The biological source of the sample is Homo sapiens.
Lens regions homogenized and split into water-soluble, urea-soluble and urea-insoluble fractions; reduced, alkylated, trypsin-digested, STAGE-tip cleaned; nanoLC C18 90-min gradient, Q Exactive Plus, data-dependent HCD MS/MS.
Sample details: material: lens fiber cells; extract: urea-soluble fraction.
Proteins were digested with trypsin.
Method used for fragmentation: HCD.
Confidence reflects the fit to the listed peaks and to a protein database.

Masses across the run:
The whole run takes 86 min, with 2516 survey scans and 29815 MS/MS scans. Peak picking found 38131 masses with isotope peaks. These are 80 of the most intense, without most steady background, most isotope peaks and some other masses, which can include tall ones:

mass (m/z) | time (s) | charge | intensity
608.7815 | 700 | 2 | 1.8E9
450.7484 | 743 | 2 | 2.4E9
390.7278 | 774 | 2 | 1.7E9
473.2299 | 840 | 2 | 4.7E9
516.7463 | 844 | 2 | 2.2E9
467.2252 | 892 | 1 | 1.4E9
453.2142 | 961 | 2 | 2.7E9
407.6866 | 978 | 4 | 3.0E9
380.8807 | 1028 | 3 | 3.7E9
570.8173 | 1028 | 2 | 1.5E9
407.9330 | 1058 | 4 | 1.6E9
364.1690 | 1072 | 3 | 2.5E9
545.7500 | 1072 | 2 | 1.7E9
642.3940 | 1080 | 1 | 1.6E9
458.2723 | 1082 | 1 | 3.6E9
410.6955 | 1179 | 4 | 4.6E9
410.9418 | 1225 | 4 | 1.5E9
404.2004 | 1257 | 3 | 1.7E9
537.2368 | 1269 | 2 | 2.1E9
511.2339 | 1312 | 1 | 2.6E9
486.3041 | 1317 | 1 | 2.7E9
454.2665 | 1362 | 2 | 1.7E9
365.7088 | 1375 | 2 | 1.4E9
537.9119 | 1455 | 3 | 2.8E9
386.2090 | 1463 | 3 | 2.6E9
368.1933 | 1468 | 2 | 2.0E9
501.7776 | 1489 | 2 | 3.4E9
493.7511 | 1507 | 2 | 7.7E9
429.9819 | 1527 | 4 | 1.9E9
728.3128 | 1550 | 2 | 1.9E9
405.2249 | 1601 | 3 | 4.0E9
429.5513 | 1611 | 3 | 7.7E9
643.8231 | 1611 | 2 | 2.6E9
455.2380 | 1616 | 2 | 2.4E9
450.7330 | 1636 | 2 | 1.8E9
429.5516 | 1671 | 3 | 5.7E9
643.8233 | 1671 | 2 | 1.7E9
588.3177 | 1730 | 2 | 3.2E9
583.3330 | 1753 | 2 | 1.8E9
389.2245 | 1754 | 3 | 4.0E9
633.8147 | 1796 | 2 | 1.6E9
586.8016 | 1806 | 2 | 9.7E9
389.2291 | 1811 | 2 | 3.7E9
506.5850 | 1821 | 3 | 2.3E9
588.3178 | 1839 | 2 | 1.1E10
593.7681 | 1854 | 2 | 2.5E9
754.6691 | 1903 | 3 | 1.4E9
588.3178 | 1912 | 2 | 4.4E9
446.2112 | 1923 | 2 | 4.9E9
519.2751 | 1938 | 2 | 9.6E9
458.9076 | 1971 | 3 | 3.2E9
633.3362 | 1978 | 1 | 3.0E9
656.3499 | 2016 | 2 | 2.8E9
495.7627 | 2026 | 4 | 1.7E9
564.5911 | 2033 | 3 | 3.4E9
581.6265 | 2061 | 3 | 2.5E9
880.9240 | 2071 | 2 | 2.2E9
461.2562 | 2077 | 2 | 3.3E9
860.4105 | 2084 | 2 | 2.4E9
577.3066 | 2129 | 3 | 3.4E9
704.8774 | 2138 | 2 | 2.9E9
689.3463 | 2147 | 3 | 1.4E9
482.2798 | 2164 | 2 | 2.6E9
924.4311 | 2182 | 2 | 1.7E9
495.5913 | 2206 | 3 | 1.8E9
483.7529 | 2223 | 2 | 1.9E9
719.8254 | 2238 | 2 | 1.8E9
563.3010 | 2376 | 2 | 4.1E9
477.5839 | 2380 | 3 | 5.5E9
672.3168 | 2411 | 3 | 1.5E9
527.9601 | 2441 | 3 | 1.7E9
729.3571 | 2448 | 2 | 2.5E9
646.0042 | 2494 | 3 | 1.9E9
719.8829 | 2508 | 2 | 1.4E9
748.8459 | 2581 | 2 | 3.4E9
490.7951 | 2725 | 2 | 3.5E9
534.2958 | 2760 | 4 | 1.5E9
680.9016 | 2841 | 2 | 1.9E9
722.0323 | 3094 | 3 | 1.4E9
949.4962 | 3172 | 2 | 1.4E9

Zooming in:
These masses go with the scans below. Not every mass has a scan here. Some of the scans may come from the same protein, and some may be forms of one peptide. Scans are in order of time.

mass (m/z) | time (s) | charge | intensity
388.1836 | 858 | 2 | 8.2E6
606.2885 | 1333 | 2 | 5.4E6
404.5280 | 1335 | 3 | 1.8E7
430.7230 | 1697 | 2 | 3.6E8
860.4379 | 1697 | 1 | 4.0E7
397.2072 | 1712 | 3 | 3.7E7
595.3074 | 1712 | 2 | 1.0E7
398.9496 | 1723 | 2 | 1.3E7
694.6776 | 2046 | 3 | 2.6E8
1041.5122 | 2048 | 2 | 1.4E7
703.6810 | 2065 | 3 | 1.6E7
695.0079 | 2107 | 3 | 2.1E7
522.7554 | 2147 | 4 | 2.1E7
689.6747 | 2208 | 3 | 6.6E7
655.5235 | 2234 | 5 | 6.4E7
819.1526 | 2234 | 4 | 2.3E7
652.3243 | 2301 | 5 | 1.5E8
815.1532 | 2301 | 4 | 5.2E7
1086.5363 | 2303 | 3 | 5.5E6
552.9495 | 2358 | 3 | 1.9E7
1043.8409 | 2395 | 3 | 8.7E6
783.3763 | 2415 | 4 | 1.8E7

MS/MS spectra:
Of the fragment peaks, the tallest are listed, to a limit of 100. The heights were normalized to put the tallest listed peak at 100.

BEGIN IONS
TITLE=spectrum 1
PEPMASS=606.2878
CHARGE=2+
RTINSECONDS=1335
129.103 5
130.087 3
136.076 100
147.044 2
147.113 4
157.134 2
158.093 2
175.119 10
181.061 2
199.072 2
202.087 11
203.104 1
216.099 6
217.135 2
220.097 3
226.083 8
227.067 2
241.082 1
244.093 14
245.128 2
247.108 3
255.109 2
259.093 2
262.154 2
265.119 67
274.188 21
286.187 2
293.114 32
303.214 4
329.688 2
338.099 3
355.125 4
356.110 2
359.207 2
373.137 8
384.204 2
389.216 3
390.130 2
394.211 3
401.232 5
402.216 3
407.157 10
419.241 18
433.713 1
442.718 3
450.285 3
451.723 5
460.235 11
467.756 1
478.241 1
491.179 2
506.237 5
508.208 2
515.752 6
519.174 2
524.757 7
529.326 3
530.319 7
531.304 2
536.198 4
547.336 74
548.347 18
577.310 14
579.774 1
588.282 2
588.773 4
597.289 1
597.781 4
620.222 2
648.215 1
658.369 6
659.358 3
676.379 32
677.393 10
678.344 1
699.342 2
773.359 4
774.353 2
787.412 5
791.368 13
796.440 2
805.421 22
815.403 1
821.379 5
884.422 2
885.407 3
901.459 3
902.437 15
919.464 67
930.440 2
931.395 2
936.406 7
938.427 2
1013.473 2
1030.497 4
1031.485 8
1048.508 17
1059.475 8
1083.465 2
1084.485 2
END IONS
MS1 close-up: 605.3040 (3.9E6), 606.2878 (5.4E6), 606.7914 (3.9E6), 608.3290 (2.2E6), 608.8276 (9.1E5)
Fragment annotation: y1 147.11 | y2 303.21 | y3 450.29 | y4 547.34 | y5 676.38 | y6 805.42 | y7 919.46 | y7²⁺ 460.24 | y8 1048.51 | y8²⁺ 524.76 | b2 293.11 | b3 407.16 | b4 536.20 | y1-H2O 129.10 | y1-NH3 130.09 | y2-NH3 286.19 | y4-H2O 529.33 | y5-NH3 659.36 | y6-H2O 787.41 | y6-H2O²⁺ 394.21 | y7-H2O 901.46 | y7-NH3 902.44 | y7-NH3²⁺ 451.72 | y8-H2O 1030.50 | y8-NH3 1031.49 | y8-H2O²⁺ 515.75 | b3-NH3 390.13 | b4-NH3 519.17 | b5-NH3 648.22 | a2 265.12 | a4 508.21 | precursor-H2O²⁺ 597.29 | precursor-NH3²⁺ 597.78 | int(EN-CO) 216.10 | int(PF-CO) 217.14 | int(EN-H2O) 226.08 | int(EQ(deam)-H2O) 241.08 | int(EN) 244.09 | int(PF) 245.13 | int(EQ(deam)) 259.09 | int(ENE-H2O) 355.13 | int(ENE) 373.14 | int(PFR) 401.23 | imm. Y 136.08
Best match: YENEQ(deam)PFRK
Reliability: 0.99
From: Phakinin (BFSP2, Q13515)

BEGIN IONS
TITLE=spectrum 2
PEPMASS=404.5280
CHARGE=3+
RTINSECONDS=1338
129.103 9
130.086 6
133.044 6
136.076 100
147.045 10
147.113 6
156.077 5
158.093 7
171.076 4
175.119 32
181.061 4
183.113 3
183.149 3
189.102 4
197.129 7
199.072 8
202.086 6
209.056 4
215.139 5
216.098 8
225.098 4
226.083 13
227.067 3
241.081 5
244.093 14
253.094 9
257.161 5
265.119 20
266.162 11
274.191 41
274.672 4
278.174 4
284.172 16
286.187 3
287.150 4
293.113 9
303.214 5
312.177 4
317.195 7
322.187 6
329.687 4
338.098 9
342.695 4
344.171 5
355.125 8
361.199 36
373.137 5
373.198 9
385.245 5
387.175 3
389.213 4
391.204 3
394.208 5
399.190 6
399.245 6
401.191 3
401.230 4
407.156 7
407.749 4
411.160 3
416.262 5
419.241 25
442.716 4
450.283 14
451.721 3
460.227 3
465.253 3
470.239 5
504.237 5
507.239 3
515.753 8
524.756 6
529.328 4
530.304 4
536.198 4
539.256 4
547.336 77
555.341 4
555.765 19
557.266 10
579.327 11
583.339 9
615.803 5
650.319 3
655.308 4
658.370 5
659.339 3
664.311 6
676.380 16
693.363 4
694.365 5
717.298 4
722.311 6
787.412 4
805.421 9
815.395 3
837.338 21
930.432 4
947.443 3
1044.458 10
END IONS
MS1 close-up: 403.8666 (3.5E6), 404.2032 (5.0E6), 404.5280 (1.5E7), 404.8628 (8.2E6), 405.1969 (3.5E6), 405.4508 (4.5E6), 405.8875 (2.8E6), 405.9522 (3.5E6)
The same neutral mass as scan 1, at another charge and at about the same time. Recurring here: that scan's b4, y1, y2, y3, y4, y5, y6 and y8²⁺.
Fragment annotation: y1 147.11 | y2 303.21 | y3 450.28 | y4 547.34 | y5 676.38 | y6 805.42 | y8²⁺ 524.76 | b2 293.11 | b3 407.16 | b4 536.20 | y1-H2O 129.10 | y1-NH3 130.09 | y2-NH3 286.19 | y4-H2O 529.33 | y4-NH3 530.30 | y6-H2O 787.41 | y6-H2O²⁺ 394.21 | y7-NH3²⁺ 451.72 | y8-H2O²⁺ 515.75 | a2 265.12 | int(ENE-H2O) 355.13 | int(ENE) 373.14 | int(PFR) 401.23 | imm. Y 136.08
Best match: YENEQ(deam)PFRK
Reliability: 0.99
From: Phakinin (BFSP2, Q13515)

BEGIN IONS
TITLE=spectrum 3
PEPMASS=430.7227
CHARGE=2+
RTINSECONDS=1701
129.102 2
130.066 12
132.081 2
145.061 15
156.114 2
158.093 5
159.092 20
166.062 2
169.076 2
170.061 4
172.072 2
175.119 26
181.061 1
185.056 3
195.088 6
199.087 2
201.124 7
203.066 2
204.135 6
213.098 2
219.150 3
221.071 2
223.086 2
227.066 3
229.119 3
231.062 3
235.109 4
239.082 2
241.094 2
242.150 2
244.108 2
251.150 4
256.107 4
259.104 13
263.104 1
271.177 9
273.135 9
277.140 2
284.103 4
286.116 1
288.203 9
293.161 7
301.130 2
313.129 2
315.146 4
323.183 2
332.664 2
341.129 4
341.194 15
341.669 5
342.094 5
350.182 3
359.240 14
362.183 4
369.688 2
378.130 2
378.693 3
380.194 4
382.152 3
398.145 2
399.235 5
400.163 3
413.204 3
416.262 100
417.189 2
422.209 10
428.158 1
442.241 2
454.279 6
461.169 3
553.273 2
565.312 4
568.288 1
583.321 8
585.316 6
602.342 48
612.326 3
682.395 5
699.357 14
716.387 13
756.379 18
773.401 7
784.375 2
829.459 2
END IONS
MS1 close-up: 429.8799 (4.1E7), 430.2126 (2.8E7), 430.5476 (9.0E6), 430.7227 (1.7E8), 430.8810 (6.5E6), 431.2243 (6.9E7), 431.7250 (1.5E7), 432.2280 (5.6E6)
Fragment annotation: y1 175.12 | y2 288.20 | y3 359.24 | y4 416.26 | y5 602.34 | y6 716.39 | y7 773.40 | b2 145.06 | b3 259.10 | y1-NH3 158.09 | y2-NH3 271.18 | y4-NH3 399.24 | y5-NH3 585.32 | y5-NH3²⁺ 293.16 | y6-NH3 699.36 | y6-NH3²⁺ 350.18 | y7-NH3 756.38 | y7-NH3²⁺ 378.69 | b3-H2O 241.09 | b4-NH3 428.16 | precursor-NH3²⁺ 422.21 | int(GN) 172.07 | int(GAL) 242.15 | int(WG) 244.11 | int(NW-CO) 273.14 | int(NW) 301.13 | int(WGA) 315.15 | imm. W 159.09
Best match: SGNWGALR
Reliability: 0.99
From: Phakinin (BFSP2, Q13515)
Probable second peptide in the scan: VQDDFVEIHGK, 3+, precursor 429.55. Ions: y2 204.14 | y3 341.19 | y4 454.28 | y5 583.32 | y7 829.46

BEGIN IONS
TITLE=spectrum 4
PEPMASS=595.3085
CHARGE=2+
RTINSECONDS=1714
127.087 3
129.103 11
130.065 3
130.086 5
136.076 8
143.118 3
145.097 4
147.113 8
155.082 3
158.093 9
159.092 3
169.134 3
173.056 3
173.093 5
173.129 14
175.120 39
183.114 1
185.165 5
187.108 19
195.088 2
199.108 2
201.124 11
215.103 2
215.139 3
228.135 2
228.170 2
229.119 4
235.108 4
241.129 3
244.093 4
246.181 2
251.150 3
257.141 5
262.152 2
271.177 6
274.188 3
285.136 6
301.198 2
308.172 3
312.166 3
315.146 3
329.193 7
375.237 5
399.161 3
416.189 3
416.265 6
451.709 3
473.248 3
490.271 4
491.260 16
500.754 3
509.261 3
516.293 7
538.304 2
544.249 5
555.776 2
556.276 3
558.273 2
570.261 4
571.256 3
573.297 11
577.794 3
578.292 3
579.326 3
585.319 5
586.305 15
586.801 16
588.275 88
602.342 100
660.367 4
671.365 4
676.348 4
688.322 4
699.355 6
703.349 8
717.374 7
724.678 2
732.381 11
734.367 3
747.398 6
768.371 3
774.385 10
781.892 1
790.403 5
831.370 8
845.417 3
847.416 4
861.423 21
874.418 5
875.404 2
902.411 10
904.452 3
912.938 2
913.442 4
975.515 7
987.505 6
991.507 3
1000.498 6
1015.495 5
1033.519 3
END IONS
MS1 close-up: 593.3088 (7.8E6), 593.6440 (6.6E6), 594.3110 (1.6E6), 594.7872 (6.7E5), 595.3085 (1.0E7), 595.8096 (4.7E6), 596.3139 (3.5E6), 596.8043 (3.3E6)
Relative to scan 3, the neutral mass is about 329.17 Da heavier. The peaks in common include that scan's y1, y4 and y5. Moved by the same mass: that scan's b3 to 588.28 (b6 here).
Fragment annotation: y1 175.12 | y4 416.27 | y5 602.34 | y6 717.37 | y7 774.39 | y8 861.42 | y9²⁺ 509.26 | b2 173.09 | b3 329.19 | b5 473.25 | b6 588.28 | b8 831.37 | b8²⁺ 416.19 | b9 902.41 | b9²⁺ 451.71 | b10 1015.50 | y1-NH3 158.09 | y2-NH3 271.18 | y5-NH3 585.32 | y9-NH3 1000.50 | y9-NH3²⁺ 500.75 | b2-H2O 155.08 | b3-NH3 312.17 | b6-H2O 570.26 | b6-NH3 571.26 | a2 145.10 | a3 301.20 | a9 874.42 | a10 987.51 | precursor-H2O²⁺ 586.31 | precursor-NH3²⁺ 586.80 | int(GN(deam)) 173.06 | int(WGA) 315.15 | imm. W 159.09
Best match: ATRSGN(deam)WGALR
Reliability: 0.99
From: Phakinin (BFSP2, Q13515)

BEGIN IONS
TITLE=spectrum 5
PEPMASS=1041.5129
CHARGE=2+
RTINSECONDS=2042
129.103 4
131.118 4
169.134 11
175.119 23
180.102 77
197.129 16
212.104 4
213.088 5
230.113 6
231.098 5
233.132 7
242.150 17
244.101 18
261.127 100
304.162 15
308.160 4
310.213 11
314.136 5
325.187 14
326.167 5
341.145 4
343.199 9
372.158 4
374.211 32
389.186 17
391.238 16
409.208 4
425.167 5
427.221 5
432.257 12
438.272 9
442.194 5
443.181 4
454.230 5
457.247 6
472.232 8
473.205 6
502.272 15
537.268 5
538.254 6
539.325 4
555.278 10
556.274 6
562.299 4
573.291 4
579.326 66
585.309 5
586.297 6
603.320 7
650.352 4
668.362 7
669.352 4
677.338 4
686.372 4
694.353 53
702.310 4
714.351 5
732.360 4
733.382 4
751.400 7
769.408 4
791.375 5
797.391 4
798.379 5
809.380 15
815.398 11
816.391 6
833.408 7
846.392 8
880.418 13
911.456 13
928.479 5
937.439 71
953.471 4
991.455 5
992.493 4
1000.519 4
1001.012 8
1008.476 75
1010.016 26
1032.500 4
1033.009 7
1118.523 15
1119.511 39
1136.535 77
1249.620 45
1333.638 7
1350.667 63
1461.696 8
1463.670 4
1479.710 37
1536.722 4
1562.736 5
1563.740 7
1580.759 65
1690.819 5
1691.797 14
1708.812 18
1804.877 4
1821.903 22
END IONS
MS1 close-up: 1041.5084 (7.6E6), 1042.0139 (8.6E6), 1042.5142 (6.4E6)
Fragment annotation: y1 175.12 | y2 304.16 | y3 432.26 | y4 579.33 | y5 694.35 | y6 809.38 | y7 880.42 | y8 937.44 | y9 1008.48 | y10 1136.54 | y11 1249.62 | y12 1350.67 | y13 1479.71 | y14 1580.76 | y15 1708.81 | y16 1821.90 | y16²⁺ 911.46 | b2 261.13 | b3 374.21 | b4 502.27 | b5 603.32 | b6 732.36 | b7 833.41 | y4-NH3 562.30 | y6-H2O 791.38 | y9-NH3 991.46 | y10-H2O 1118.52 | y10-NH3 1119.51 | y12-NH3 1333.64 | y13-H2O 1461.70 | y14-H2O 1562.74 | y14-NH3 1563.74 | y15-H2O 1690.82 | y15-NH3 1691.80 | y15-NH3²⁺ 846.39 | y16-NH3 1804.88 | b2-CH4SO 197.13 | b3-CH4SO 310.21 | b4-CH4SO 438.27 | b5-H2O 585.31 | b5-NH3 586.30 | b6-CH4SO 668.36 | b6-H2O 714.35 | b7-CH4SO 769.41 | b7-H2O 815.40 | b8-H2O 928.48 | a2 233.13 | precursor-H2O²⁺ 1032.50 | precursor-NH3²⁺ 1033.01 | int(QT-H2O) 212.10 | int(TE-H2O) 213.09 | int(QT) 230.11 | int(TE) 231.10 | int(LQ) 242.15 | int(LQT-H2O) 325.19 | int(LQT) 343.20 | int(M(ox)LQ) 389.19
Best match: LM(ox)LQTETIQAGADDFKER
Reliability: 0.99
From: Phakinin (BFSP2, Q13515)

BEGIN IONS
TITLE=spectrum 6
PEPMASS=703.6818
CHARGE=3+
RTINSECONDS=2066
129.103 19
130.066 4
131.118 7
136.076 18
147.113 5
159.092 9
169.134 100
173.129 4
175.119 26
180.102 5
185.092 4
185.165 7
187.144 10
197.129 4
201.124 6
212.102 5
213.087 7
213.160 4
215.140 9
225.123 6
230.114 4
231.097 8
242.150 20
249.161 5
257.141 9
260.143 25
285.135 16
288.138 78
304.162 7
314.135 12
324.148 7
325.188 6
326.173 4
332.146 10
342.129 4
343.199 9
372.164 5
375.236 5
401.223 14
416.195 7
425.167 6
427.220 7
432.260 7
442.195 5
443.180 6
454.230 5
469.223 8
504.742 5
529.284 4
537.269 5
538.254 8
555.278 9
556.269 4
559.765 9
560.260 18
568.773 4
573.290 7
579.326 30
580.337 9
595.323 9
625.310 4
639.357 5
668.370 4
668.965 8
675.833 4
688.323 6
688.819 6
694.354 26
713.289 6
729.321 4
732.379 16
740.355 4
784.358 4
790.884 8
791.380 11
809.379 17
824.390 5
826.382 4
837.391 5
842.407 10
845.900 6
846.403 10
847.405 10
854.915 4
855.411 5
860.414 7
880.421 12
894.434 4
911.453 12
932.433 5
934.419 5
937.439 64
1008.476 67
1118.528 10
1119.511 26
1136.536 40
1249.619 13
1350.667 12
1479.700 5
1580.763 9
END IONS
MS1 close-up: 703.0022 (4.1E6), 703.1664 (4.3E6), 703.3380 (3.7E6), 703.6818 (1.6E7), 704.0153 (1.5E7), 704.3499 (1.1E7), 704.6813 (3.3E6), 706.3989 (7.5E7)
Compared with scan 5, this peptide measures about 27.01 Da heavier. Recurring here: scan 5's y8, y9, y10, y11, y12, y13, y14 and y16²⁺. Moved by the same mass: scan 5's b2 to 288.14, b3 to 401.22, b4 to 529.28, b7 to 860.41.
Fragment annotation: y1 175.12 | y2 304.16 | y3 432.26 | y4 579.33 | y5 694.35 | y6 809.38 | y7 880.42 | y8 937.44 | y8²⁺ 469.22 | y9 1008.48 | y9²⁺ 504.74 | y10 1136.54 | y10²⁺ 568.77 | y11 1249.62 | y11²⁺ 625.31 | y12 1350.67 | y12²⁺ 675.83 | y13 1479.70 | y13²⁺ 740.36 | y14 1580.76 | y14²⁺ 790.88 | y15²⁺ 854.92 | y16²⁺ 911.45 | b2 288.14 | b3 401.22 | b4 529.28 | b7 860.41 | y10-H2O 1118.53 | y10-NH3 1119.51 | y10-H2O²⁺ 559.77 | y10-NH3²⁺ 560.26 | y15-H2O²⁺ 845.90 | y15-NH3²⁺ 846.40 | b7-H2O 842.41 | b16-H2O²⁺ 894.43 | a1 129.10 | a2 260.14 | int(TI-CO) 187.14 | int(TI-H2O) 197.13 | int(QT-H2O) 212.10 | int(TE-H2O) 213.09 | int(TI) 215.14 | int(QT) 230.11 | int(TE) 231.10 | int(LQ) 242.15 | int(TET-H2O) 314.14 | int(LQT-H2O) 325.19 | int(TET) 332.15 | int(LQT) 343.20 | y14²⁺ iso1 791.38 | y15²⁺ iso1 855.41
Best match: (carb)-LMLQTETIQAGADDFKER
Reliability: 0.85
From: Phakinin (BFSP2, Q13515)

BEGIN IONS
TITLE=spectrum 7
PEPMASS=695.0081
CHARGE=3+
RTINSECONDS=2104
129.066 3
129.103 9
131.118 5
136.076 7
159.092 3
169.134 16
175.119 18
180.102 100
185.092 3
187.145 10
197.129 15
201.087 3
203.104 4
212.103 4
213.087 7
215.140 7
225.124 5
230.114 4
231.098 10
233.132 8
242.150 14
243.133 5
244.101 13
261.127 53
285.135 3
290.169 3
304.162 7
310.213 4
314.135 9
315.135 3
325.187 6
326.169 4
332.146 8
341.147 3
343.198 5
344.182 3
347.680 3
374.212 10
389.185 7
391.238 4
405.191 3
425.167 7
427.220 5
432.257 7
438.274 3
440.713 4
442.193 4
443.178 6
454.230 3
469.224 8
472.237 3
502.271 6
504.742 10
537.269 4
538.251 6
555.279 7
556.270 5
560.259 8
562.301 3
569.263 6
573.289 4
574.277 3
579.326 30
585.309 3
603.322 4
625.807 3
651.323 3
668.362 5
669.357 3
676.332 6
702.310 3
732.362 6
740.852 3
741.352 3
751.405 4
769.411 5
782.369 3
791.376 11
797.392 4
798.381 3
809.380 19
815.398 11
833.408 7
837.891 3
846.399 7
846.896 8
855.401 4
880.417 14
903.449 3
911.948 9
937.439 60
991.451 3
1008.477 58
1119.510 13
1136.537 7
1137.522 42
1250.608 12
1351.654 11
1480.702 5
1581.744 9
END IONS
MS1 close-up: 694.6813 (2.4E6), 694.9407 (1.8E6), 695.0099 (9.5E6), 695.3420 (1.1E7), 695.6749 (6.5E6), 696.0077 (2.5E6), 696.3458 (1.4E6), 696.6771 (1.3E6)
Against scan 5, this peptide measures about 0.99 Da heavier. Shared peaks include scan 5's y1, y2, y3, y4, y6, y7, y8 and y9. Moved by the same mass: that scan's y10 to 1137.52, y11 to 1250.61, y12 to 1351.65, y13 to 1480.70, y14 to 1581.74.
Fragment annotation: y1 175.12 | y2 304.16 | y3 432.26 | y4 579.33 | y4²⁺ 290.17 | y5²⁺ 347.68 | y6 809.38 | y6²⁺ 405.19 | y7 880.42 | y7²⁺ 440.71 | y8 937.44 | y8²⁺ 469.22 | y9 1008.48 | y9²⁺ 504.74 | y10 1137.52 | y10²⁺ 569.26 | y11 1250.61 | y11²⁺ 625.81 | y12 1351.65 | y12²⁺ 676.33 | y13 1480.70 | y13²⁺ 740.85 | y14 1581.74 | y14²⁺ 791.38 | y15²⁺ 855.40 | y16²⁺ 911.95 | b2 261.13 | b3 374.21 | b4 502.27 | b5 603.32 | b6 732.36 | b7 833.41 | y4-NH3 562.30 | y9-NH3 991.45 | y10-H2O 1119.51 | y10-H2O²⁺ 560.26 | y14-H2O²⁺ 782.37 | y15-H2O²⁺ 846.40 | y15-NH3²⁺ 846.90 | b2-CH4SO 197.13 | b3-CH4SO 310.21 | b4-CH4SO 438.27 | b5-H2O 585.31 | b6-CH4SO 668.36 | b7-CH4SO 769.41 | b7-H2O 815.40 | a2 233.13 | int(AG) 129.07 | int(TI-CO) 187.15 | int(Q(deam)A) 201.09 | int(TE-CO) 203.10 | int(QT-H2O) 212.10 | int(TE-H2O) 213.09 | int(TI) 215.14 | int(QT) 230.11 | int(TE) 231.10 | int(LQ) 242.15 | int(IQ(deam)) 243.13 | int(TET-H2O) 314.14 | int(LQT-H2O) 325.19 | int(ETI-H2O) 326.17 | int(TET) 332.15 | int(LQT) 343.20 | int(ETI) 344.18 | int(M(ox)LQ) 389.19 | y13²⁺ iso1 741.35
Best match: LM(ox)LQTETIQ(deam)AGADDFKER
Reliability: 0.99
From: Phakinin (BFSP2, Q13515)

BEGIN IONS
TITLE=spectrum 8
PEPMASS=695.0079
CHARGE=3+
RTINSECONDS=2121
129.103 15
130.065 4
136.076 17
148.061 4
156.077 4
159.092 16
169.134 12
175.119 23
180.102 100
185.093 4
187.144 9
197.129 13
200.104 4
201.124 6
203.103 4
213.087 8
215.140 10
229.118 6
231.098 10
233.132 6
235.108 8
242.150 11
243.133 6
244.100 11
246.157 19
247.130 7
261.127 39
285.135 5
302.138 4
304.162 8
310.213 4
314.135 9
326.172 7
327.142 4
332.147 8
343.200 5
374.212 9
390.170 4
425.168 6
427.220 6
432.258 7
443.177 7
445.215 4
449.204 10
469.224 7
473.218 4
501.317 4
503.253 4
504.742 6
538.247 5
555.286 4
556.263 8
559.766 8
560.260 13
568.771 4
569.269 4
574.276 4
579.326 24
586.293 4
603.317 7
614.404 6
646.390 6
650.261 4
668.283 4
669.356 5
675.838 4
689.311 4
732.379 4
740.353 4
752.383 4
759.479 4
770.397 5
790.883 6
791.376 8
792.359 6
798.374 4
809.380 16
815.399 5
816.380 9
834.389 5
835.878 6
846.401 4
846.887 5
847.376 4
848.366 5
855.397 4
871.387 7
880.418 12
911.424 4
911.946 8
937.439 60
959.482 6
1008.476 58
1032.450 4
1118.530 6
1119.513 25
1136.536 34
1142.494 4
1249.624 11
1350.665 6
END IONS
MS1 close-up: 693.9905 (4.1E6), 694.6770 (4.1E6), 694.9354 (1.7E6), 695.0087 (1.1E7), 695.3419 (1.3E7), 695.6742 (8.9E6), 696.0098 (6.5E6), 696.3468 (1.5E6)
Same precursor as scan 7 and at about the same time. A modification may sit on another residue here, which would move the fragments between the two sites. Recurring here: that scan's y6, y7, y8, y8²⁺, y9, y9²⁺, y15²⁺ and y16²⁺.
Fragment annotation: y1 175.12 | y2 304.16 | y3 432.26 | y4 579.33 | y6 809.38 | y7 880.42 | y8 937.44 | y8²⁺ 469.22 | y9 1008.48 | y9²⁺ 504.74 | y10 1136.54 | y10²⁺ 568.77 | y11 1249.62 | y12 1350.67 | y12²⁺ 675.84 | y13²⁺ 740.35 | y14²⁺ 790.88 | y15²⁺ 855.40 | y16²⁺ 911.95 | b2 261.13 | b3 374.21 | b4 503.25 | b7 834.39 | y6-H2O 791.38 | y6-NH3 792.36 | y10-H2O 1118.53 | y10-NH3 1119.51 | y10-H2O²⁺ 559.77 | y10-NH3²⁺ 560.26 | y15-H2O²⁺ 846.40 | y15-NH3²⁺ 846.89 | b2-CH4SO 197.13 | b3-CH4SO 310.21 | b5-H2O 586.29 | b7-CH4SO 770.40 | b7-H2O 816.38 | a2 233.13 | int(TI-CO) 187.14 | int(QA) 200.10 | int(Q(deam)T-CO) 203.10 | int(Q(deam)T-H2O) 213.09 | int(TI) 215.14 | int(Q(deam)T) 231.10 | int(IQ) 242.15 | int(LQ(deam)) 243.13 | int(TET-H2O) 314.14 | int(TET) 332.15 | int(TIQ) 343.20 | int(M(ox)LQ(deam)) 390.17 | y10²⁺ iso1 569.27
Best match: LM(ox)LQ(deam)TETIQAGADDFKER
Reliability: 0.98
From: Phakinin (BFSP2, Q13515)

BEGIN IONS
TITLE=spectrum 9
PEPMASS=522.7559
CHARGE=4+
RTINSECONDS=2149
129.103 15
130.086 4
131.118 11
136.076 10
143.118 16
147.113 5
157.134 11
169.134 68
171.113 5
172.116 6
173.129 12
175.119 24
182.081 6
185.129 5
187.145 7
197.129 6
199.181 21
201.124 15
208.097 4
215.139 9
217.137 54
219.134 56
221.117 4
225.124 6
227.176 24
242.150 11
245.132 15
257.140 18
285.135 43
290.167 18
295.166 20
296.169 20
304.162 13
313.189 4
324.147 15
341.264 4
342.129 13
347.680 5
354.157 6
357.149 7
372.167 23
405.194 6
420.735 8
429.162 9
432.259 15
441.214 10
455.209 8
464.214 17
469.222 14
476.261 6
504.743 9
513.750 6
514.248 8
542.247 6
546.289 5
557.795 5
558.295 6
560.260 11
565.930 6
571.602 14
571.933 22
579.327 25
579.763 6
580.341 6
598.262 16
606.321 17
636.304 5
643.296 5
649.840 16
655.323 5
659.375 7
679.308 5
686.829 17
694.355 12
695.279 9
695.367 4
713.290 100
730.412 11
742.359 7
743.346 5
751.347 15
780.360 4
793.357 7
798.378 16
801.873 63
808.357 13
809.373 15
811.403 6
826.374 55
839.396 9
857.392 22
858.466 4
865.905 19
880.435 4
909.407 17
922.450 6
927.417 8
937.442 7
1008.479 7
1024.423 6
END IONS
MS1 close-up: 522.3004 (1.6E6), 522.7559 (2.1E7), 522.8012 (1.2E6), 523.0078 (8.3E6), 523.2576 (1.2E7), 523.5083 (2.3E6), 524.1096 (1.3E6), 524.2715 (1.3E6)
Fragment annotation: -
Best match: no confident match

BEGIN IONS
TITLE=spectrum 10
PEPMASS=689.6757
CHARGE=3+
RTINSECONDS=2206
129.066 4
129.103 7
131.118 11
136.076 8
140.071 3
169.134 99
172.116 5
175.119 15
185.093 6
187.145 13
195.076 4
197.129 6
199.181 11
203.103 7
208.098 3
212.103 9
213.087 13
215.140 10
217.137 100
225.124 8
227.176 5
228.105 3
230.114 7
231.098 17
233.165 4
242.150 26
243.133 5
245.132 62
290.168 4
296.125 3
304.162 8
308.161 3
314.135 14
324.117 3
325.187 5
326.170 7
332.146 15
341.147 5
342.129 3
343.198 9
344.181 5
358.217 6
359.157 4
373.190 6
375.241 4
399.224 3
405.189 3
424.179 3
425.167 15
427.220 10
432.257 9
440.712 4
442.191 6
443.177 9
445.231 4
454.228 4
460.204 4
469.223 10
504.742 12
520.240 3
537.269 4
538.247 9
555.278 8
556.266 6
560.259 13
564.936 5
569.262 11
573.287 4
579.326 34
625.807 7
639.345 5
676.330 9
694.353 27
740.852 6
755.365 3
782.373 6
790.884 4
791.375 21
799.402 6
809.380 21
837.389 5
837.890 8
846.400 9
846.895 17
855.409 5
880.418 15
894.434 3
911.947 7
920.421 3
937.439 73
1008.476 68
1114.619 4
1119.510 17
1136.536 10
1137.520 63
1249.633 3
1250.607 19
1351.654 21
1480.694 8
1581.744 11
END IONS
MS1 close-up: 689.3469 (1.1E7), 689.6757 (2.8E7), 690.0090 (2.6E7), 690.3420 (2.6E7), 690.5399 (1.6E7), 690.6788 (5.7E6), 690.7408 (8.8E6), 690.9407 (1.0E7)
Relative to scan 8, this peptide measures about 16.00 Da lighter. The peaks in common include that scan's y6, y7, y8, y8²⁺, y9, y9²⁺, y15²⁺ and y16²⁺. Shifted by that mass: scan 8's b2 to 245.13, b3 to 358.22.
Fragment annotation: y1 175.12 | y2 304.16 | y3 432.26 | y4 579.33 | y4²⁺ 290.17 | y5 694.35 | y6 809.38 | y7 880.42 | y7²⁺ 440.71 | y8 937.44 | y8²⁺ 469.22 | y9 1008.48 | y9²⁺ 504.74 | y10 1137.52 | y10²⁺ 569.26 | y11 1250.61 | y11²⁺ 625.81 | y12 1351.65 | y12²⁺ 676.33 | y13 1480.69 | y13²⁺ 740.85 | y14 1581.74 | y14²⁺ 791.38 | y15²⁺ 855.41 | y16²⁺ 911.95 | b2 245.13 | b3 358.22 | y8-NH3 920.42 | y10-H2O 1119.51 | y10-H2O²⁺ 560.26 | y14-H2O²⁺ 782.37 | y15-H2O²⁺ 846.40 | y15-NH3²⁺ 846.90 | b7-H2O 799.40 | a2 217.14 | int(AG) 129.07 | int(TI-CO) 187.15 | int(TI-H2O) 197.13 | int(TE-CO) 203.10 | int(QT-H2O) 212.10 | int(TE-H2O) 213.09 | int(TI) 215.14 | int(QT) 230.11 | int(TE) 231.10 | int(LQ) 242.15 | int(IQ(deam)) 243.13 | int(TET-H2O) 314.14 | int(LQT-H2O) 325.19 | int(ETI-H2O) 326.17 | int(TET) 332.15 | int(QTE-H2O) 341.15 | int(LQT) 343.20 | int(ETI) 344.18 | int(QTE) 359.16 | int(MLQ) 373.19 | int(TETI) 445.23 | int(QTET) 460.20 | int(DFKE) 520.24
Best match: LMLQTETIQ(deam)AGADDFKER
Reliability: 0.99
From: Phakinin (BFSP2, Q13515)

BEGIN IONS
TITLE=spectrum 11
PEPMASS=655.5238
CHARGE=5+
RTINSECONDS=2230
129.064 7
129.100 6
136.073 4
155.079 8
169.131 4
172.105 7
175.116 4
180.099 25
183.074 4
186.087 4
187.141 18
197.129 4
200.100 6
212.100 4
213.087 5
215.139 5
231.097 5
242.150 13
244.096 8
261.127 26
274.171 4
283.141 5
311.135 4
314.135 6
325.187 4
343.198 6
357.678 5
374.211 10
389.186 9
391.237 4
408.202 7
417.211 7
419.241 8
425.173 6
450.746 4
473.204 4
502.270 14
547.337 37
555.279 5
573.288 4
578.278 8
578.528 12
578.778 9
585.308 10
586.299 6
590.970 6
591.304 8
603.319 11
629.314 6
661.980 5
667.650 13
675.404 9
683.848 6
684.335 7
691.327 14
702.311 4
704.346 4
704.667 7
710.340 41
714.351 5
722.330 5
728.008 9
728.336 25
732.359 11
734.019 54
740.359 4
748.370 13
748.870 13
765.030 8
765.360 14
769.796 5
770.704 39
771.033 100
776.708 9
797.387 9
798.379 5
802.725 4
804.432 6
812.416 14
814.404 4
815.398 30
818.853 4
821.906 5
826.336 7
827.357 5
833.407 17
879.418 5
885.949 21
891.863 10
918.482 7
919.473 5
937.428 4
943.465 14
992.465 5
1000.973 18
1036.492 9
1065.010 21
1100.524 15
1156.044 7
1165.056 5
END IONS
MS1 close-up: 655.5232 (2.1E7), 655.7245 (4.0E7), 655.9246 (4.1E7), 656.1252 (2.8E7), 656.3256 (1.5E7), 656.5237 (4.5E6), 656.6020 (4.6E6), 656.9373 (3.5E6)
Relative to scan 5, the neutral mass is about 1191.57 Da heavier. The peaks in common include that scan's b2, b3, b4, b5, b6 and b7.
Fragment annotation: y4 547.34 | y4²⁺ 274.17 | y6 804.43 | y7 918.48 | y10²⁺ 683.85 | y11²⁺ 748.37 | y12²⁺ 812.42 | y13²⁺ 885.95 | y13³⁺ 590.97 | y14²⁺ 943.47 | y14³⁺ 629.31 | y15²⁺ 1000.97 | y15³⁺ 667.65 | y16²⁺ 1036.49 | y16³⁺ 691.33 | y17²⁺ 1065.01 | y17³⁺ 710.34 | y18²⁺ 1100.52 | y18³⁺ 734.02 | y19³⁺ 776.71 | y20³⁺ 814.40 | b2 261.13 | b3 374.21 | b4 502.27 | b5 603.32 | b6 732.36 | b7 833.41 | y15-NH3²⁺ 992.47 | y19-NH3²⁺ 1156.04 | b2-CH4SO 197.13 | b5-H2O 585.31 | b6-H2O 714.35 | b7-H2O 815.40 | int(TE-H2O) 213.09 | int(TI) 215.14 | int(TE) 231.10 | int(LQ) 242.15 | int(LQT-H2O) 325.19 | int(LQT) 343.20 | int(M(ox)LQ) 389.19 | imm. Y 136.07 | y13³⁺ iso1 591.30 | y11²⁺ iso1 748.87
Best match: LM(ox)LQTETIQAGADDFKERYENEQPFRK
Reliability: 0.99
From: Phakinin (BFSP2, Q13515)

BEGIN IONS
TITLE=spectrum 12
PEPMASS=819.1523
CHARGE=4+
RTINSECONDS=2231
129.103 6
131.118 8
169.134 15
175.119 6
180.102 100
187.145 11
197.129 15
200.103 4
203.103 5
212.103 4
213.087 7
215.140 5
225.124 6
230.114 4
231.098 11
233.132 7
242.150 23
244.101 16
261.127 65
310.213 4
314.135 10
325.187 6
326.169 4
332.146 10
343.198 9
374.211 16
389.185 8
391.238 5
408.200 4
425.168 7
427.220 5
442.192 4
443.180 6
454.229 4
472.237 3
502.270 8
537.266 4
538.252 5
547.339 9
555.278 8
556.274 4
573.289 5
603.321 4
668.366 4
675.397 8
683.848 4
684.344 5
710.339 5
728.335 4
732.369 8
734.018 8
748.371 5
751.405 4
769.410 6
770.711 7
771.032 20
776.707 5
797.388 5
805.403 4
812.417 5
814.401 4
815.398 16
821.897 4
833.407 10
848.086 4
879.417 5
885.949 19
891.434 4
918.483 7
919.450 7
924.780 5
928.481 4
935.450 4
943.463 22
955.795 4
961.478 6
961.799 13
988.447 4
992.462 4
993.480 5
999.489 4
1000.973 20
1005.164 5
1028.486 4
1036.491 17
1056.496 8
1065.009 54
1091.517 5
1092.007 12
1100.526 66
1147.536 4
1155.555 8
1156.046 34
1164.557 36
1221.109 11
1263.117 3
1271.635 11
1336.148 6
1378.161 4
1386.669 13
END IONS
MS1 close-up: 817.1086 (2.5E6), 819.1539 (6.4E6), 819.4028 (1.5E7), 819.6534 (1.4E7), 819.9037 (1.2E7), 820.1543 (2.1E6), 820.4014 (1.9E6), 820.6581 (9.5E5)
The same neutral mass as scan 11, in a different charge state and at about the same time. Shared peaks include scan 11's y15²⁺, y16²⁺, y17²⁺, y17³⁺, y18²⁺, y18³⁺, y19³⁺ and y20³⁺.
Fragment annotation: y4 547.34 | y5 675.40 | y7 918.48 | y10²⁺ 683.85 | y11²⁺ 748.37 | y12²⁺ 812.42 | y13²⁺ 885.95 | y14²⁺ 943.46 | y15²⁺ 1000.97 | y16²⁺ 1036.49 | y17²⁺ 1065.01 | y17³⁺ 710.34 | y18²⁺ 1100.53 | y18³⁺ 734.02 | y19²⁺ 1164.56 | y19³⁺ 776.71 | y20²⁺ 1221.11 | y20³⁺ 814.40 | y21²⁺ 1271.64 | y21³⁺ 848.09 | y22²⁺ 1336.15 | y23²⁺ 1386.67 | y23³⁺ 924.78 | y25³⁺ 1005.16 | b2 261.13 | b3 374.21 | b4 502.27 | b5 603.32 | b6 732.37 | b7 833.41 | y1-H2O 129.10 | y15-NH3²⁺ 992.46 | y17-NH3²⁺ 1056.50 | y18-H2O²⁺ 1091.52 | y18-NH3²⁺ 1092.01 | y19-H2O²⁺ 1155.56 | y19-NH3²⁺ 1156.05 | y21-NH3²⁺ 1263.12 | y23-NH3²⁺ 1378.16 | b2-CH4SO 197.13 | b3-CH4SO 310.21 | b6-CH4SO 668.37 | b7-CH4SO 769.41 | b7-H2O 815.40 | b8-H2O 928.48 | a2 233.13 | int(TI-CO) 187.15 | int(QA) 200.10 | int(TE-CO) 203.10 | int(QT-H2O) 212.10 | int(TE-H2O) 213.09 | int(TI) 215.14 | int(QT) 230.11 | int(TE) 231.10 | int(LQ) 242.15 | int(TET-H2O) 314.14 | int(LQT-H2O) 325.19 | int(TET) 332.15 | int(LQT) 343.20 | int(M(ox)LQ) 389.19 | int(LQTE) 472.24 | y10²⁺ iso1 684.34
Best match: LM(ox)LQTETIQAGADDFKERYENEQPFRK
Reliability: 0.99
From: Phakinin (BFSP2, Q13515)

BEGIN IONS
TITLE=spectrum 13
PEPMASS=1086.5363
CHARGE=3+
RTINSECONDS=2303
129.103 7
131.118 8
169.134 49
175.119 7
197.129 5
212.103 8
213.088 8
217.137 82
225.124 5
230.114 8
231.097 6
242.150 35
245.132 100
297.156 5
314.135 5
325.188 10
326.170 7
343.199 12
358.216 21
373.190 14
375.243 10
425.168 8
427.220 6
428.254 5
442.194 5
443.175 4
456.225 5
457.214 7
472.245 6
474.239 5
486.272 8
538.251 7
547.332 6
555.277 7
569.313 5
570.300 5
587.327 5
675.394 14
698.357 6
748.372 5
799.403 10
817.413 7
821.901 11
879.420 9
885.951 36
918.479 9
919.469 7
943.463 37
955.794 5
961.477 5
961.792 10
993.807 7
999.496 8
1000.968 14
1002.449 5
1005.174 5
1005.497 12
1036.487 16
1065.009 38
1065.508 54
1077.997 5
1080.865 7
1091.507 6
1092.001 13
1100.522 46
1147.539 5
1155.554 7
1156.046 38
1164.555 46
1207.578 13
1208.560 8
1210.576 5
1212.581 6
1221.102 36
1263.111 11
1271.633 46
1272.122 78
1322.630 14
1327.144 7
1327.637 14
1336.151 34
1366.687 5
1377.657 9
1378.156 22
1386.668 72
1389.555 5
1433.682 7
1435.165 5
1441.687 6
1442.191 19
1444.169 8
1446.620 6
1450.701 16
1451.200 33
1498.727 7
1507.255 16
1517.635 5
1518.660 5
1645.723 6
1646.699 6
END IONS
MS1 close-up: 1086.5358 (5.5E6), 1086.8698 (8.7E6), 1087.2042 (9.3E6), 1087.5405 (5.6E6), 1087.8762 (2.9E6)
Against scan 12, the neutral mass is about 15.99 Da lighter. Recurring here: that scan's y16²⁺, y17²⁺, y18²⁺, y19²⁺, y20²⁺, y21²⁺, y22²⁺ and y23²⁺. Shifted by that mass: that scan's b2 to 245.13, b3 to 358.22, b4 to 486.27, b5 to 587.33, b7 to 817.41.
Fragment annotation: y4 547.33 | y5 675.39 | y7 918.48 | y9 1210.58 | y10 1366.69 | y11²⁺ 748.37 | y13²⁺ 885.95 | y14²⁺ 943.46 | y15²⁺ 1000.97 | y16²⁺ 1036.49 | y17²⁺ 1065.01 | y18²⁺ 1100.52 | y19²⁺ 1164.56 | y20²⁺ 1221.10 | y21²⁺ 1271.63 | y22²⁺ 1336.15 | y23²⁺ 1386.67 | y24²⁺ 1450.70 | y25²⁺ 1507.26 | b2 245.13 | b3 358.22 | b4 486.27 | b5 587.33 | b7 817.41 | y1-H2O 129.10 | y18-H2O²⁺ 1091.51 | y18-NH3²⁺ 1092.00 | y19-H2O²⁺ 1155.55 | y19-NH3²⁺ 1156.05 | y20-NH3²⁺ 1212.58 | y21-NH3²⁺ 1263.11 | y22-H2O²⁺ 1327.14 | y22-NH3²⁺ 1327.64 | y23-H2O²⁺ 1377.66 | y23-NH3²⁺ 1378.16 | y24-H2O²⁺ 1441.69 | y24-NH3²⁺ 1442.19 | y25-NH3²⁺ 1498.73 | b5-H2O 569.31 | b5-NH3 570.30 | b6-H2O 698.36 | b7-H2O 799.40 | a2 217.14 | precursor-NH3³⁺ 1080.87 | int(QT-H2O) 212.10 | int(TE-H2O) 213.09 | int(QT) 230.11 | int(TE) 231.10 | int(LQ) 242.15 | int(LQT-H2O) 325.19 | int(LQT) 343.20 | int(MLQ) 373.19 | int(MLQT) 474.24 | y17²⁺ iso1 1065.51 | y24²⁺ iso1 1451.20
Best match: LMLQTETIQAGADDFKERYENEQPFRK
Reliability: 0.99
From: Phakinin (BFSP2, Q13515)

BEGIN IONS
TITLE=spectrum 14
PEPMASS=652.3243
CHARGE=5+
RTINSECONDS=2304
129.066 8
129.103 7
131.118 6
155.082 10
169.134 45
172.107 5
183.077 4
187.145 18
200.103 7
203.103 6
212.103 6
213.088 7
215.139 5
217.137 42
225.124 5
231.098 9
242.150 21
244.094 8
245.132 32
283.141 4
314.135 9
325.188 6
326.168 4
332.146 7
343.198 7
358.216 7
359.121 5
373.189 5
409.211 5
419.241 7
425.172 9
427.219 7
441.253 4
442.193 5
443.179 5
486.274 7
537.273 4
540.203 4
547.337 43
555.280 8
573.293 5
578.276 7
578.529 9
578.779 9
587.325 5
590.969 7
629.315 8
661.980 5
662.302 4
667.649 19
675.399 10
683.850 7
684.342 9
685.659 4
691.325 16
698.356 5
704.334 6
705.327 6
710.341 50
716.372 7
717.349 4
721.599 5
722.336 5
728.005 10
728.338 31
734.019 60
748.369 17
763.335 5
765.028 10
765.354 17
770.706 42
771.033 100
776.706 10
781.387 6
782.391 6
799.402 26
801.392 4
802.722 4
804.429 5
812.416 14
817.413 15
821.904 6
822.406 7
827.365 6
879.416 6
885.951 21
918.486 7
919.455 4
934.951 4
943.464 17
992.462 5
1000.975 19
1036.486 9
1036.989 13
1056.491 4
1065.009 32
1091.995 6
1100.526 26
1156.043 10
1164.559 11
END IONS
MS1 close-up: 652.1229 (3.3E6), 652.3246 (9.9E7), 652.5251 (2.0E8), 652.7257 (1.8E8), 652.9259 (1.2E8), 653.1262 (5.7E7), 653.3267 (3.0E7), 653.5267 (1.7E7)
Same neutral mass as scan 13, in a different charge state and at about the same time. The peaks in common include that scan's y11²⁺, y13²⁺, y14²⁺, y15²⁺, y16²⁺, y17²⁺, y18²⁺ and y19²⁺.
Fragment annotation: y4 547.34 | y5 675.40 | y6 804.43 | y7 918.49 | y10²⁺ 683.85 | y11²⁺ 748.37 | y12²⁺ 812.42 | y13²⁺ 885.95 | y13³⁺ 590.97 | y14²⁺ 943.46 | y14³⁺ 629.32 | y15²⁺ 1000.98 | y15³⁺ 667.65 | y16²⁺ 1036.49 | y16³⁺ 691.33 | y17²⁺ 1065.01 | y17³⁺ 710.34 | y18²⁺ 1100.53 | y18³⁺ 734.02 | y19²⁺ 1164.56 | y19³⁺ 776.71 | b2 245.13 | b3 358.22 | b4 486.27 | b5 587.33 | b6 716.37 | b7 817.41 | y1-H2O 129.10 | y14-NH3²⁺ 934.95 | y15-NH3²⁺ 992.46 | y17-NH3²⁺ 1056.49 | y19-NH3²⁺ 1156.04 | b6-H2O 698.36 | b7-H2O 799.40 | a2 217.14 | int(AG) 129.07 | int(QA-CO) 172.11 | int(TI-CO) 187.15 | int(QA) 200.10 | int(TE-CO) 203.10 | int(TE-H2O) 213.09 | int(TI) 215.14 | int(TE) 231.10 | int(LQ) 242.15 | int(EN) 244.09 | int(TET-H2O) 314.14 | int(LQT-H2O) 325.19 | int(TET) 332.15 | int(LQT) 343.20 | int(GADD) 359.12 | int(MLQ) 373.19 | y16²⁺ iso1 1036.99
Best match: LMLQTETIQAGADDFKERYENEQPFRK
Reliability: 0.99
From: Phakinin (BFSP2, Q13515)

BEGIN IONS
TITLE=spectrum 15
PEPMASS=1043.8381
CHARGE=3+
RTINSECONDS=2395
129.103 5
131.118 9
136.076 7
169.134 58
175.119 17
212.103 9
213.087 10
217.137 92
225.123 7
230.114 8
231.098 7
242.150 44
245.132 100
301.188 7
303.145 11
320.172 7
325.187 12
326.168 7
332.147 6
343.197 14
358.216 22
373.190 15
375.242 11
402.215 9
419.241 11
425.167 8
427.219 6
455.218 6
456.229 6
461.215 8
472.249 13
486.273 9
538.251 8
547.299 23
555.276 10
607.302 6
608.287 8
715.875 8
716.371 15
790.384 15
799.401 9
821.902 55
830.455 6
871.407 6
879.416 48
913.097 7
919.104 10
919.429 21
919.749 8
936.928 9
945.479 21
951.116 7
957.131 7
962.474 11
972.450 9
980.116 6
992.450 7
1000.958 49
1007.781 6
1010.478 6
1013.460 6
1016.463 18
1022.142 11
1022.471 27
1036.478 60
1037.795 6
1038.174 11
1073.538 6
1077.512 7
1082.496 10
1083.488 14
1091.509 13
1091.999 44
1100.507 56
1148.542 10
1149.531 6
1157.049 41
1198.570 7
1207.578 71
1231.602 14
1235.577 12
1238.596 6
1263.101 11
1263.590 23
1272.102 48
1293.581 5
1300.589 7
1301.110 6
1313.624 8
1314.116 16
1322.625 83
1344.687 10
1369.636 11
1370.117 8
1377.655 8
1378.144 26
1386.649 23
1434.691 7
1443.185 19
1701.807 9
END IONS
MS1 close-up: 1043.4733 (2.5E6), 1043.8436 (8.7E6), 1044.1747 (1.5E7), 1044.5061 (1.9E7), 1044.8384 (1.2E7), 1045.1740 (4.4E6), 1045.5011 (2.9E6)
Relative to scan 14, the neutral mass is about 128.09 Da lighter. The peaks in common include scan 14's b2, b3, b4 and b6. Moved by the same mass, divided by the ion's charge: that scan's y4 to 419.24 (y3 here), y5 to 547.30 (y4 here), y7 to 790.38 (y6 here), y13²⁺ to 821.90 (y12²⁺ here), y14²⁺ to 879.42 (y13²⁺ here).
Fragment annotation: y1 175.12 | y3 419.24 | y4 547.30 | y6 790.38 | y7 919.43 | y8 1082.50 | y9 1238.60 | y12²⁺ 821.90 | y13²⁺ 879.42 | y14²⁺ 936.93 | y15²⁺ 972.45 | y16²⁺ 1000.96 | y17²⁺ 1036.48 | y18²⁺ 1100.51 | y19²⁺ 1157.05 | y20²⁺ 1207.58 | y21²⁺ 1272.10 | y22²⁺ 1322.63 | y23²⁺ 1386.65 | y24²⁺ 1443.19 | b2 245.13 | b3 358.22 | b4 486.27 | b6 716.37 | y3-NH3 402.22 | y16-NH3²⁺ 992.45 | y18-H2O²⁺ 1091.51 | y18-NH3²⁺ 1092.00 | y19-NH3²⁺ 1148.54 | y20-H2O²⁺ 1198.57 | y21-NH3²⁺ 1263.59 | y22-H2O²⁺ 1313.62 | y22-NH3²⁺ 1314.12 | y23-NH3²⁺ 1378.14 | b7-H2O 799.40 | a2 217.14 | int(QT-H2O) 212.10 | int(TE-H2O) 213.09 | int(QT) 230.11 | int(TE) 231.10 | int(LQ) 242.15 | int(RY) 320.17 | int(LQT-H2O) 325.19 | int(TET) 332.15 | int(LQT) 343.20 | int(MLQ) 373.19 | imm. Y 136.08
Best match: LMLQTETIQAGADDFKERYENEQPFR
Reliability: 0.99
From: Phakinin (BFSP2, Q13515)

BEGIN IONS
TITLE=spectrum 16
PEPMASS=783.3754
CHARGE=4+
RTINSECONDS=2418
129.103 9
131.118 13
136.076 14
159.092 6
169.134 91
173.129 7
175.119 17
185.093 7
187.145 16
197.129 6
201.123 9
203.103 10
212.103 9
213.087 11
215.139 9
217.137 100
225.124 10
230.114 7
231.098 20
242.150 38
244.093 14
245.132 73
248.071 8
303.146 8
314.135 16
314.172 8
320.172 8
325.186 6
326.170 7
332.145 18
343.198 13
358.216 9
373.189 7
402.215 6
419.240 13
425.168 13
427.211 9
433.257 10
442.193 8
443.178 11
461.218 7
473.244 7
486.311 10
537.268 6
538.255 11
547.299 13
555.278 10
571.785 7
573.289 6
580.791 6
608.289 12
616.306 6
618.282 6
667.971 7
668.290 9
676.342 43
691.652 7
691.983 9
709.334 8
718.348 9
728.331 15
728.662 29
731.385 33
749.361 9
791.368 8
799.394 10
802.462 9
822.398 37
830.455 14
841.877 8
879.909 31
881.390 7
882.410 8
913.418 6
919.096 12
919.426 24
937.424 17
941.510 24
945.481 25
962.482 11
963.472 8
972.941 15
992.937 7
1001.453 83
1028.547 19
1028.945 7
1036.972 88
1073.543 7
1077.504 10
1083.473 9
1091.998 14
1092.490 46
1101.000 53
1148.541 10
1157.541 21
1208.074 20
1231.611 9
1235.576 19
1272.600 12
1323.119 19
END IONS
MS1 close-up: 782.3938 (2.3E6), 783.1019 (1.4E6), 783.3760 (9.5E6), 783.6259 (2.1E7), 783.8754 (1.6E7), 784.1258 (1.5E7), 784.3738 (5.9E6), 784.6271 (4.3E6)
Relative to scan 15, this peptide measures about 0.98 Da heavier. The peaks in common include that scan's b2, b3, y1, y3 and y4. Shifted by that mass, divided by the ion's charge: that scan's y6 to 791.37, y8 to 1083.47, y12²⁺ to 822.40, y13²⁺ to 879.91, y14²⁺ to 937.42.
Fragment annotation: y1 175.12 | y3 419.24 | y4 547.30 | y5 676.34 | y6 791.37 | y8 1083.47 | y12²⁺ 822.40 | y13²⁺ 879.91 | y14²⁺ 937.42 | y15²⁺ 972.94 | y16²⁺ 1001.45 | y16³⁺ 667.97 | y17²⁺ 1036.97 | y17³⁺ 691.65 | y18²⁺ 1101.00 | y19²⁺ 1157.54 | y20²⁺ 1208.07 | y22²⁺ 1323.12 | y22³⁺ 882.41 | b2 245.13 | b3 358.22 | y3-NH3 402.22 | y16-NH3²⁺ 992.94 | y18-H2O²⁺ 1092.00 | y18-NH3²⁺ 1092.49 | y19-H2O²⁺ 1148.54 | a2 217.14 | int(TI-CO) 187.15 | int(TI-H2O) 197.13 | int(TE-CO) 203.10 | int(QT-H2O) 212.10 | int(TE-H2O) 213.09 | int(TI) 215.14 | int(QT) 230.11 | int(TE) 231.10 | int(LQ) 242.15 | int(GAD) 244.09 | int(TET-H2O) 314.14 | int(RY) 320.17 | int(LQT-H2O) 325.19 | int(TET) 332.15 | int(LQT) 343.20 | int(MLQ) 373.19 | imm. Y 136.08 | y17³⁺ iso1 691.98
Best match: LMLQTETIQAGADDFKERYEN(deam)EQPFR
Reliability: 0.98
From: Phakinin (BFSP2, Q13515)

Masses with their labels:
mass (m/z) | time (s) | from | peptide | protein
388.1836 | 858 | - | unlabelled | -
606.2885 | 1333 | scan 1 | YENEQ(deam)PFRK | BFSP2
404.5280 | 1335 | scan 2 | YENEQ(deam)PFRK | BFSP2
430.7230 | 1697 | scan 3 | SGNWGALR | BFSP2
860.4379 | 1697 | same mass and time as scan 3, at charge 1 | SGNWGALR | BFSP2
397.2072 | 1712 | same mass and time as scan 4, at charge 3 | ATRSGN(deam)WGALR | BFSP2
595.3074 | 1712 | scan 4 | ATRSGN(deam)WGALR | BFSP2
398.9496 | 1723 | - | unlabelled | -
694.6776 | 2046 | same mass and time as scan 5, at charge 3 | LM(ox)LQTETIQAGADDFKER | BFSP2
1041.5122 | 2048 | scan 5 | LM(ox)LQTETIQAGADDFKER | BFSP2
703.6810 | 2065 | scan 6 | (carb)-LMLQTETIQAGADDFKER | BFSP2
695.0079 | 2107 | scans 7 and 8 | LM(ox)LQTETIQ(deam)AGADDFKER | BFSP2
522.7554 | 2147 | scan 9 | unlabelled | -
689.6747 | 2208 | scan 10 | LMLQTETIQ(deam)AGADDFKER | BFSP2
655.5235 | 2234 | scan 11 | LM(ox)LQTETIQAGADDFKERYENEQPFRK | BFSP2
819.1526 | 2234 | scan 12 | LM(ox)LQTETIQAGADDFKERYENEQPFRK | BFSP2
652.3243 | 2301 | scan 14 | LMLQTETIQAGADDFKERYENEQPFRK | BFSP2
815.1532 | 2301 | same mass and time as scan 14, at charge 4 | LMLQTETIQAGADDFKERYENEQPFRK | BFSP2
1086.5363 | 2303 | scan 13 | LMLQTETIQAGADDFKERYENEQPFRK | BFSP2
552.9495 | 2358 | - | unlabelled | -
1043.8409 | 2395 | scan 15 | LMLQTETIQAGADDFKERYENEQPFR | BFSP2
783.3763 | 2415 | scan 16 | LMLQTETIQAGADDFKERYEN(deam)EQPFR | BFSP2

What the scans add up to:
- Scans 1, 2, 3, 4, 5, 6, 7, 8, 10, 11, 12, 13, 14, 15 and 16: 6 peptides of Phakinin (BFSP2, Q13515). These scans cover residues 144-154 and 174-200 of its 415 residues.